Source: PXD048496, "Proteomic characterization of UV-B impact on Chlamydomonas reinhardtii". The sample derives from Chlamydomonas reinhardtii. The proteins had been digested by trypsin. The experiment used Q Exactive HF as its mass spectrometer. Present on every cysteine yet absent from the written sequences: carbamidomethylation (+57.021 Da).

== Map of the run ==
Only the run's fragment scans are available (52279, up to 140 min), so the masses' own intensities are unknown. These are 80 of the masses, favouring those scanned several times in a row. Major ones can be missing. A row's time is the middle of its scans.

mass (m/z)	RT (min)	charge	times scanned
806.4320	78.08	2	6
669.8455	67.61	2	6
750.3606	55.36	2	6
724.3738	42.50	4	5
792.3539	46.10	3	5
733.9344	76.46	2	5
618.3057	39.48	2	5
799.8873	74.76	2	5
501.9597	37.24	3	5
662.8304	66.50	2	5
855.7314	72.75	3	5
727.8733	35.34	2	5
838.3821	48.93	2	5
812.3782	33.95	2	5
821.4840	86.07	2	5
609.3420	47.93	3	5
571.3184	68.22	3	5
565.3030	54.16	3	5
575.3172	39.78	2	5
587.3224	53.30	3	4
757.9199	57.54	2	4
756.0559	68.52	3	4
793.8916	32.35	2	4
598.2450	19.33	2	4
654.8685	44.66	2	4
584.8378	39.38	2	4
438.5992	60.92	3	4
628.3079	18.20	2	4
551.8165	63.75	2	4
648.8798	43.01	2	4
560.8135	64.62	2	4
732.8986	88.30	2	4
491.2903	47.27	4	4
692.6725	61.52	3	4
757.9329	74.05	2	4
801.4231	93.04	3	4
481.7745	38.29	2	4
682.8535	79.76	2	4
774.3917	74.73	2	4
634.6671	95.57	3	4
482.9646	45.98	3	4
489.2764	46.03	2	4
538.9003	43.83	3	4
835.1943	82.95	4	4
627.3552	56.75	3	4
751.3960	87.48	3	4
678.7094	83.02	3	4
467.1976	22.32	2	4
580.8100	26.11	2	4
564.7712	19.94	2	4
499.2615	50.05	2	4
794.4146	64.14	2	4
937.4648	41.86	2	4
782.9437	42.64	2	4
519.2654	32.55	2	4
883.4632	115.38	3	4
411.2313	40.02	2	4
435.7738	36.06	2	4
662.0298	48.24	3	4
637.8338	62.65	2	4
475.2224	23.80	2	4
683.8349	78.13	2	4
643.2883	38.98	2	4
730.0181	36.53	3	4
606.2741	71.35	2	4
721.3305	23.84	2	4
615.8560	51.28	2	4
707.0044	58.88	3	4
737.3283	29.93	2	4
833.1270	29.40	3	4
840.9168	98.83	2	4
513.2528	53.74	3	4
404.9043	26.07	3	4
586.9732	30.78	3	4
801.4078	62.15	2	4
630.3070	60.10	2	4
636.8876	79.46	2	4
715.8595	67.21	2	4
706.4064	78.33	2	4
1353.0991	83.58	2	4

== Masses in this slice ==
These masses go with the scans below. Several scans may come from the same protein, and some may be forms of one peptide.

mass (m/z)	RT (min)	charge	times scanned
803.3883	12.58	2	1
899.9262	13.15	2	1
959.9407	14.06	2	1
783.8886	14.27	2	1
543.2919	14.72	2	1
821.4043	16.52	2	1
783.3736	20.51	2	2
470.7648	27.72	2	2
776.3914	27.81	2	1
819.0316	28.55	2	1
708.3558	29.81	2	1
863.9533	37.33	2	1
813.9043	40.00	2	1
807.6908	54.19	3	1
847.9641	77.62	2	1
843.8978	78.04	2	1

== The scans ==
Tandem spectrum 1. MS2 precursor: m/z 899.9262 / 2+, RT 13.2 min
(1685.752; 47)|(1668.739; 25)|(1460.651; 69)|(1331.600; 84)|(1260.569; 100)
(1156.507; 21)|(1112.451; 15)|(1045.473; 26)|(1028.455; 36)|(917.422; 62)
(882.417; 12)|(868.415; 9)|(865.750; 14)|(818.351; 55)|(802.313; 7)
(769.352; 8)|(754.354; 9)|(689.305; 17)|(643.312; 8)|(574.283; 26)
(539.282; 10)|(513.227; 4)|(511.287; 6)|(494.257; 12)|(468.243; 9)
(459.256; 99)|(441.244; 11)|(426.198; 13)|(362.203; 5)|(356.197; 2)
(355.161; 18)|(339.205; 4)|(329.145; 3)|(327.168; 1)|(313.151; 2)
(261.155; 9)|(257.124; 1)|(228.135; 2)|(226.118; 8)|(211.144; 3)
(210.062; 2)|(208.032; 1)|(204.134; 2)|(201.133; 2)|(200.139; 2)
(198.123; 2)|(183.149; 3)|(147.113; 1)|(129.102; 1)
ID: LPQEASQQVEDDPTGGK (99%)
Source protein: Splicing factor 3B subunit 3 (CHLRE_08g372800v5, A0A2K3DHC5)
Fragment matches:
y_1-18	129.102
y_1	147.113
a_2	183.149
internal PQ-28	198.123
internal QV-28	200.139
y_2	204.134
b_2	211.144
internal PQ	226.118
internal QV	228.135
internal QQ	257.124
y_3	261.155
internal PTGG	313.151
internal QEA	329.145
b_3	339.205
internal PQE	355.161
y_4	362.203
internal PQEA	426.198
y_5-18	441.244
y_5	459.256
b_4	468.243
a_5	511.287
internal PQEAS	513.227
b_5	539.282
y_6	574.283
y_7	689.305
y_8	818.351
y_9	917.422
y_10-17	1028.455
y_10	1045.473
y_11-17	1156.507
y_12	1260.569
y_13	1331.600
y_14	1460.651
y_16-17	1668.739
y_16	1685.752

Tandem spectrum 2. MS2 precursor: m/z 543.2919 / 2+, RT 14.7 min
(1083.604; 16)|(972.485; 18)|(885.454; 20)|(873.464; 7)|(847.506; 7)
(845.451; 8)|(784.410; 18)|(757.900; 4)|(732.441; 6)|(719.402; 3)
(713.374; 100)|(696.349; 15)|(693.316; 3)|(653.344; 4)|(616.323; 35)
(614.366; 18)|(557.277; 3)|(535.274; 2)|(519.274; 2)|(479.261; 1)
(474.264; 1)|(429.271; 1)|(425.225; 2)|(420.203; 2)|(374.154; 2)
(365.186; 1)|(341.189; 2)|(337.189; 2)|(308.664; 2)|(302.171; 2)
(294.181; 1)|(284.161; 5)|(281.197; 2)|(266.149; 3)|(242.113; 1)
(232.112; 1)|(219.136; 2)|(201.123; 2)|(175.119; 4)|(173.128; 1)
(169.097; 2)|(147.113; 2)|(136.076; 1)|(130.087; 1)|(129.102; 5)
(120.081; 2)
ID: ISTAPPVMNR (99%)
Source protein: ATP-dependent Clp protease proteolytic subunit (CHLRE_14g619100v5, A0A2K3CXW8)
Fragment matches:
internal AP	169.097
a_2	173.128
y_1	175.119
b_2	201.123
internal APP	266.149
b_3-18	284.161
internal PPV	294.181
b_3	302.171
y_5(2+)	308.664
y_3	420.203
y_4	519.274
y_5	616.323
y_6-17	696.349
y_6	713.374
y_7	784.410
y_8	885.454
y_9	972.485

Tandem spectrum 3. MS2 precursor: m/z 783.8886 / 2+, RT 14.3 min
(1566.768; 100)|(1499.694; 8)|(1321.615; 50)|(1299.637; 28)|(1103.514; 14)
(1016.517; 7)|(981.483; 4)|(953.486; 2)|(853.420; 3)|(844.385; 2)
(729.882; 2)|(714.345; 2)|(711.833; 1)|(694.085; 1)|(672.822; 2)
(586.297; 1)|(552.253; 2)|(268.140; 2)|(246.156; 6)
ID: [-17.0265]-QRPVPYEQPQDAR (90%)
Source protein: BAT2 N-terminal domain-containing protein (CHLRE_01g013600v5, A0A2K3E5P4)
Fragment matches:
y_2	246.156
b_2	268.140
y_9(2+)	552.253
y_5	586.297
y_6	714.345
b_7	853.420
a_8	953.486
b_8	981.483
y_9	1103.514
y_11	1299.637
b_11	1321.615
precursor	1566.768

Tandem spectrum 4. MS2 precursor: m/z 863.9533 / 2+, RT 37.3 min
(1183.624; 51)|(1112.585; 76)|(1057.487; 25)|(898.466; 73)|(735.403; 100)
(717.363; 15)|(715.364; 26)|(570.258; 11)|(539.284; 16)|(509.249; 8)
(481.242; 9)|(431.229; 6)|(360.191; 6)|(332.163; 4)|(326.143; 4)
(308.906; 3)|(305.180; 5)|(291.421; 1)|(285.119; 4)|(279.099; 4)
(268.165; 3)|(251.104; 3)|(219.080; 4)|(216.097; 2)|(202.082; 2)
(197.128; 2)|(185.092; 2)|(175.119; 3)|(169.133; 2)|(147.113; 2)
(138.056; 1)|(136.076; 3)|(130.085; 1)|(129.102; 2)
ID: AASNTVATIYPVYASAK (90%)
Source protein: HVA22-like protein (CHLRE_17g696850v5, A0A2K3CNN3)
Fragment matches:
y_1-18	129.102
y_1-17	130.085
imm. Y	136.076
y_1	147.113
internal PV-28	169.133
internal PV	197.128
internal SN	202.082
internal NT	216.097
y_3	305.180
b_4-18	326.143
internal YPV	360.191
internal PVYA	431.229
y_5	539.284
y_7	735.403
y_8	898.466
y_10	1112.585
y_11	1183.624

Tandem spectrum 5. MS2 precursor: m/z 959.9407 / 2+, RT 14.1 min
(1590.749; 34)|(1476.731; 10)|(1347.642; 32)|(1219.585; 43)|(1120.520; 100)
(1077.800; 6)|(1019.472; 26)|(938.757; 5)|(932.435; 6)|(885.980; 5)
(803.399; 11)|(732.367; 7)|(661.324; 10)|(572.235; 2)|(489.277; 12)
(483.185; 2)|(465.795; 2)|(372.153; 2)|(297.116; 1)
ID: AEQGGEQVTSEAAGDSGLGR (99%)
Source protein: COX assembly mitochondrial protein (CHLRE_16g682587v5, A8JA98)
Fragment matches:
internal EQGG	372.153
y_5	489.277
b_6	572.235
y_7	661.324
y_8	732.367
y_9	803.399
y_10	932.435
y_11	1019.472
y_12	1120.520
y_13	1219.585
y_14	1347.642
y_17	1590.749

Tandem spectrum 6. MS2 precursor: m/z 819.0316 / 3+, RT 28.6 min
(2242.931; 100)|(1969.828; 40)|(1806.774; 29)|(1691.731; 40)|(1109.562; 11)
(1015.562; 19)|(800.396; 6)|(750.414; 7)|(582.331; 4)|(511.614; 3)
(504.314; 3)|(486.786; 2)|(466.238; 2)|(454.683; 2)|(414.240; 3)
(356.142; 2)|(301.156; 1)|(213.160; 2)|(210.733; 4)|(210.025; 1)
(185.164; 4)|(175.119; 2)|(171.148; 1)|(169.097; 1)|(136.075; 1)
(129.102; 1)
ID: no peptide assigned

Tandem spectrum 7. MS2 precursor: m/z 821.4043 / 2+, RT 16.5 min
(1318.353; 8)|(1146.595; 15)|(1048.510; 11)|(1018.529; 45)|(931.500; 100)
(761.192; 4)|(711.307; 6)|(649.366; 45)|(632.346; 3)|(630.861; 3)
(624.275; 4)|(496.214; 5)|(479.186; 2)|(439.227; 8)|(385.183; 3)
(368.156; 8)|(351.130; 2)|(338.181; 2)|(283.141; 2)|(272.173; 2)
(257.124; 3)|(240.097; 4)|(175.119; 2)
ID: [-17.0265]-QQQQQSPGQPITYR (99%)
Source protein: Peptidase C14 caspase domain-containing protein (CHLRE_03g184700v5, A8IRH4)
Fragment matches:
y_1	175.119
b_2	240.097
internal QQ	257.124
internal PGQ	283.141
y_2	338.181
b_3-17	351.130
b_3	368.156
internal QQQ	385.183
y_3	439.227
b_4-17	479.186
b_4	496.214
b_5	624.275
y_5-17	632.346
y_5	649.366
b_6	711.307
y_8	931.500
y_9	1018.529
y_10	1146.595

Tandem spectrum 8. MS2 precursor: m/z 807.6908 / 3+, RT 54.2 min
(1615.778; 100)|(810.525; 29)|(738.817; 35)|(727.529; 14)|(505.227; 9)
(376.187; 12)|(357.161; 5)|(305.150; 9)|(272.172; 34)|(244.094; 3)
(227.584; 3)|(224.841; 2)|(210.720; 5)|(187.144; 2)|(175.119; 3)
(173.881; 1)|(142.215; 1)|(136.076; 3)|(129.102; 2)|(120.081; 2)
ID: [+27.9949]-IYAEYLGGAVTCDAHHM[+15.9949]TDPR (40%); something unlisted (60%)
Source protein: 3-oxoacyl-[acyl-carrier-protein] synthase (CHLRE_11g467723v5, A0A2K3D7U3), if the peptide is right
Fragment matches:
imm. Y	136.076
y_1	175.119
y_2	272.172
b_2	305.150
b_3	376.187
b_4	505.227

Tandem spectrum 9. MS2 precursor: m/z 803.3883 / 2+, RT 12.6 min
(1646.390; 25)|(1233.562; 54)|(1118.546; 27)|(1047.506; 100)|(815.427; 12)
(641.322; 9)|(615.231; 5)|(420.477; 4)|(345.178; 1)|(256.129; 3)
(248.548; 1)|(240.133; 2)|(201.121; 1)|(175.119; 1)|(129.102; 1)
ID: TATVDAPASASSEGSVR (90%)
Source protein: Elongation factor Tu, chloroplastic (CHLRE_07g335200v5, A8JCK3)
Fragment matches:
y_1	175.119
internal TV	201.121
internal APA	240.133
b_3-18	256.129
y_11	1047.506
y_12	1118.546
y_13	1233.562

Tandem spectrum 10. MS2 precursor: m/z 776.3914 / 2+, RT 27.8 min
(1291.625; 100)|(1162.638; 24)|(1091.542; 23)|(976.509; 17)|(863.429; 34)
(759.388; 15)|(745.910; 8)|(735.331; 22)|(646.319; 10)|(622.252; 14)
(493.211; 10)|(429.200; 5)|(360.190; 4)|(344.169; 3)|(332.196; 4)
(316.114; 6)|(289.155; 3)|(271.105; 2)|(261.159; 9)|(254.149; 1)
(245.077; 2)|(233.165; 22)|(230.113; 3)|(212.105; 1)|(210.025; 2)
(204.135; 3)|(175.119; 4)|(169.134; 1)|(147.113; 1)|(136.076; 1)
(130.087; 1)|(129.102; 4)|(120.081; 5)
ID: FIAEDIKIECEGK (99%)
Source protein: Photosystem I reaction center subunit N, chloroplastic (psaN, Q9AXJ2)
Fragment matches:
imm. F	120.081
y_1-18	129.102
y_1-17	130.087
y_1	147.113
y_2	204.135
a_2	233.165
internal ED	245.077
b_2	261.159
internal AED	316.114
b_3	332.196
internal IAED	429.200
y_4	493.211
y_5	622.252
y_11(2+)	646.319
y_6	735.331
y_7	863.429
y_8	976.509
y_9	1091.542
y_11	1291.625

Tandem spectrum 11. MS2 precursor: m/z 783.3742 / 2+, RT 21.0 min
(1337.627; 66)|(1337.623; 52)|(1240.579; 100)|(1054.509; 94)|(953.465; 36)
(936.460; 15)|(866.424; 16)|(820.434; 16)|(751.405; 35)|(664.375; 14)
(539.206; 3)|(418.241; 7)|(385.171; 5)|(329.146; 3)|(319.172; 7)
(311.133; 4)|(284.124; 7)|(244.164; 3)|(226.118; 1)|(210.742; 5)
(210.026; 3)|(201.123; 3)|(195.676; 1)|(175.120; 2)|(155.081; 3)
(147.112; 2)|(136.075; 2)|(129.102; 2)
ID: VEPGETSDSFVVSGR (99%)
Source protein: Elongation factor Tu, chloroplastic (CHLRE_07g335200v5, A8JCK3)
Fragment matches:
internal PG	155.081
y_1	175.120
a_2	201.123
internal EPG	284.124
y_3	319.172
internal PGET	385.171
y_4	418.241
y_6	664.375
y_7	751.405
y_8	866.424
y_9	953.465
y_10	1054.509
y_12	1240.579
y_13	1337.627

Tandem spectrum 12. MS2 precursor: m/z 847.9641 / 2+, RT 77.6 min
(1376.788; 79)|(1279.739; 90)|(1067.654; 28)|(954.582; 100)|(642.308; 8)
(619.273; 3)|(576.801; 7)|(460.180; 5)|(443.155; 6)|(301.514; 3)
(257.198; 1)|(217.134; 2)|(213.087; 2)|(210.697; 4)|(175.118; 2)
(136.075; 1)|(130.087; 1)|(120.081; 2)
ID: FGNPPDLPSLLLQQR (90%)
Source protein: ATP-dependent Clp protease proteolytic subunit (CHLRE_14g619100v5, A0A2K3CXW8)
Fragment matches:
imm. F	120.081
y_1	175.118
internal PD	213.087
y_8	954.582
y_9	1067.654
y_11	1279.739
y_12	1376.788

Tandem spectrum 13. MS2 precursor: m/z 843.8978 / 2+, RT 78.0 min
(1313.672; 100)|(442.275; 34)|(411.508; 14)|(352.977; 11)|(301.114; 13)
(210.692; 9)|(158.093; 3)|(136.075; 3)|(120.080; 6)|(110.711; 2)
ID: ADNAFYIFADDVAPR via the M+2 peak (25%); ADN[+0.9840]AFYIFADDVAPR via the M+1 peak (10%); something unlisted (65%)
A deamidated peptide is hard to tell from a heavier isotope of the unmodified one.
Source protein: Splicing factor 3B subunit 3 (CHLRE_08g372800v5, A0A2K3DHC5), if the peptide is right
Fragment matches (best match):
imm. F	120.080
imm. Y	136.075
y_1-17	158.093
b_3	301.114
y_4	442.275
y_11	1313.672

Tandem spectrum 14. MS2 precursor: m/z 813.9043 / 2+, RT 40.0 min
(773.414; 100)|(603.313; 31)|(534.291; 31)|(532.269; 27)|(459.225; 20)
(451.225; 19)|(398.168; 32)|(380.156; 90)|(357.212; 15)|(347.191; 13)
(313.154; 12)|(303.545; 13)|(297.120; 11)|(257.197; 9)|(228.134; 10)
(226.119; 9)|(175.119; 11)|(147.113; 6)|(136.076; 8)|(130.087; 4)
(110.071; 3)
ID: [-17.0265]-QANTVEDIGLAGQEAK (90%)
Source protein: Cytoplasmic dynein 2 heavy chain 1 (DHC1B, Q9SMH5)
Fragment matches:
y_1-17	130.087
y_1	147.113
b_3	297.120
y_3	347.191
b_4-18	380.156
b_4	398.168
y_5	532.269
y_6	603.313
y_8	773.414

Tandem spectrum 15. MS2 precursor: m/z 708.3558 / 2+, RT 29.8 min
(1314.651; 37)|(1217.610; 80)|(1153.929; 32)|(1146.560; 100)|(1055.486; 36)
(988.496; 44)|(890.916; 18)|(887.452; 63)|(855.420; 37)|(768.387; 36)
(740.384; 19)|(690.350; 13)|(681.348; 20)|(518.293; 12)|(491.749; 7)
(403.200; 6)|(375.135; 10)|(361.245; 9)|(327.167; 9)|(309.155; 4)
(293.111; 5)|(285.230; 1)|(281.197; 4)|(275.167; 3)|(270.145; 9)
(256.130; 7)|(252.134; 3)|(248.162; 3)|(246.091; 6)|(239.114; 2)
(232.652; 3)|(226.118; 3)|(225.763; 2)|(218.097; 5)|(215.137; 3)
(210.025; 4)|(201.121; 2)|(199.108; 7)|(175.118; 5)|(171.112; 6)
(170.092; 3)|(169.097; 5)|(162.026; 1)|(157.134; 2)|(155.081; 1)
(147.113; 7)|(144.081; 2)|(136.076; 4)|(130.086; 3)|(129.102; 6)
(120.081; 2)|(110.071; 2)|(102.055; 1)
ID: TPAGTTFSYETLK (99%)
Source protein: alanine--glyoxylate transaminase (CHLRE_06g294650v5, A8JFJ2)
Fragment matches:
imm. E	102.055
imm. F	120.081
y_1-18	129.102
y_1-17	130.086
imm. Y	136.076
y_1	147.113
internal PA	169.097
a_2	171.112
b_2	199.108
internal PAG	226.118
b_3-18	252.134
b_3	270.145
internal YE	293.111
b_4-18	309.155
b_4	327.167
y_3	361.245
y_6	740.384
y_7	887.452
y_8	988.496
y_10	1146.560
y_11	1217.610
y_12	1314.651

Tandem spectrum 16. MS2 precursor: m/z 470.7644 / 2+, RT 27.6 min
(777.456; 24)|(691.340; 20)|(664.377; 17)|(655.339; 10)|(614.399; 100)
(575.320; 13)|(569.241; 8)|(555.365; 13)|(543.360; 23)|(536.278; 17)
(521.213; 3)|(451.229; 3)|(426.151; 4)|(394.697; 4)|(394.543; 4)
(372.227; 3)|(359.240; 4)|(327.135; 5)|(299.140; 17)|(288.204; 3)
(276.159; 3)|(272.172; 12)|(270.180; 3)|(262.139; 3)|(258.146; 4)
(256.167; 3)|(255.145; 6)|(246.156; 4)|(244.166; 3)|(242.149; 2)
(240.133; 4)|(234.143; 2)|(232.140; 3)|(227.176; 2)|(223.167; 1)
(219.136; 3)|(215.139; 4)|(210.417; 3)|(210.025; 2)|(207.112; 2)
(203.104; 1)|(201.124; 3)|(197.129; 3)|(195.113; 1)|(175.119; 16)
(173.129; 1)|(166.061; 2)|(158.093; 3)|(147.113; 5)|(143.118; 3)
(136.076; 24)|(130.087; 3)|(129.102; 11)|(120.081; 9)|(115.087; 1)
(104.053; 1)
ID: YYAAILAR (98%)
Source protein: ATP-dependent Clp protease proteolytic subunit (CHLRE_14g619100v5, A0A2K3CXW8)
Fragment matches:
imm. Y	136.076
y_1-17	158.093
y_1	175.119
internal IL	227.176
y_2	246.156
internal AAI	256.167
a_2	299.140
b_2	327.135
y_3	359.240
y_5	543.360
y_6	614.399
y_7	777.456

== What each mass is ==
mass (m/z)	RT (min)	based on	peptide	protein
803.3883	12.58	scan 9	TATVDAPASASSEGSVR	Elongation factor Tu, chloroplastic (A8JCK3)
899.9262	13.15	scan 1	LPQEASQQVEDDPTGGK	Splicing factor 3B subunit 3 (A0A2K3DHC5)
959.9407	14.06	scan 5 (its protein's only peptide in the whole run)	AEQGGEQVTSEAAGDSGLGR	COX assembly mitochondrial protein (A8JA98) (rests on one peptide)
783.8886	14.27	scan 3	[-17.0265]-QRPVPYEQPQDAR	BAT2 N-terminal domain-containing protein (A0A2K3E5P4)
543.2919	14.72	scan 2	ISTAPPVMNR	ATP-dependent Clp protease proteolytic subunit (A0A2K3CXW8)
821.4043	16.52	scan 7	[-17.0265]-QQQQQSPGQPITYR	Peptidase C14 caspase domain-containing protein (A8IRH4)
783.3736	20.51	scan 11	VEPGETSDSFVVSGR	Elongation factor Tu, chloroplastic (A8JCK3)
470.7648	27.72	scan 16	YYAAILAR	ATP-dependent Clp protease proteolytic subunit (A0A2K3CXW8)
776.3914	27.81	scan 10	FIAEDIKIECEGK	psaN
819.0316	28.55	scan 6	unknown	-
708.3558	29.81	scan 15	TPAGTTFSYETLK	alanine--glyoxylate transaminase (A8JFJ2)
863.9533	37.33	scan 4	AASNTVATIYPVYASAK	HVA22-like protein (A0A2K3CNN3)
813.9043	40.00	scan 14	[-17.0265]-QANTVEDIGLAGQEAK	DHC1B
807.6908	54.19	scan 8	[+27.9949]-IYAEYLGGAVTCDAHHM[+15.9949]TDPR (only a guess)	3-oxoacyl-[acyl-carrier-protein] synthase (A0A2K3D7U3), if the peptide is right
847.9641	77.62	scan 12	FGNPPDLPSLLLQQR	ATP-dependent Clp protease proteolytic subunit (A0A2K3CXW8)
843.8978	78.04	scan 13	ADNAFYIFADDVAPR via the M+2 peak (only a guess)	Splicing factor 3B subunit 3 (A0A2K3DHC5), if the peptide is right

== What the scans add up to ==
- Scans 2, 12 and 16: 3 peptides of ATP-dependent Clp protease proteolytic subunit (CHLRE_14g619100v5, A0A2K3CXW8). These scans cover residues 187-201, 304-313 and 334-341 of its 411 residues.
- Scans 9 and 11: 2 peptides of Elongation factor Tu, chloroplastic (CHLRE_07g335200v5, A8JCK3). These scans cover residues 67-83 and 430-444 of its 683 residues.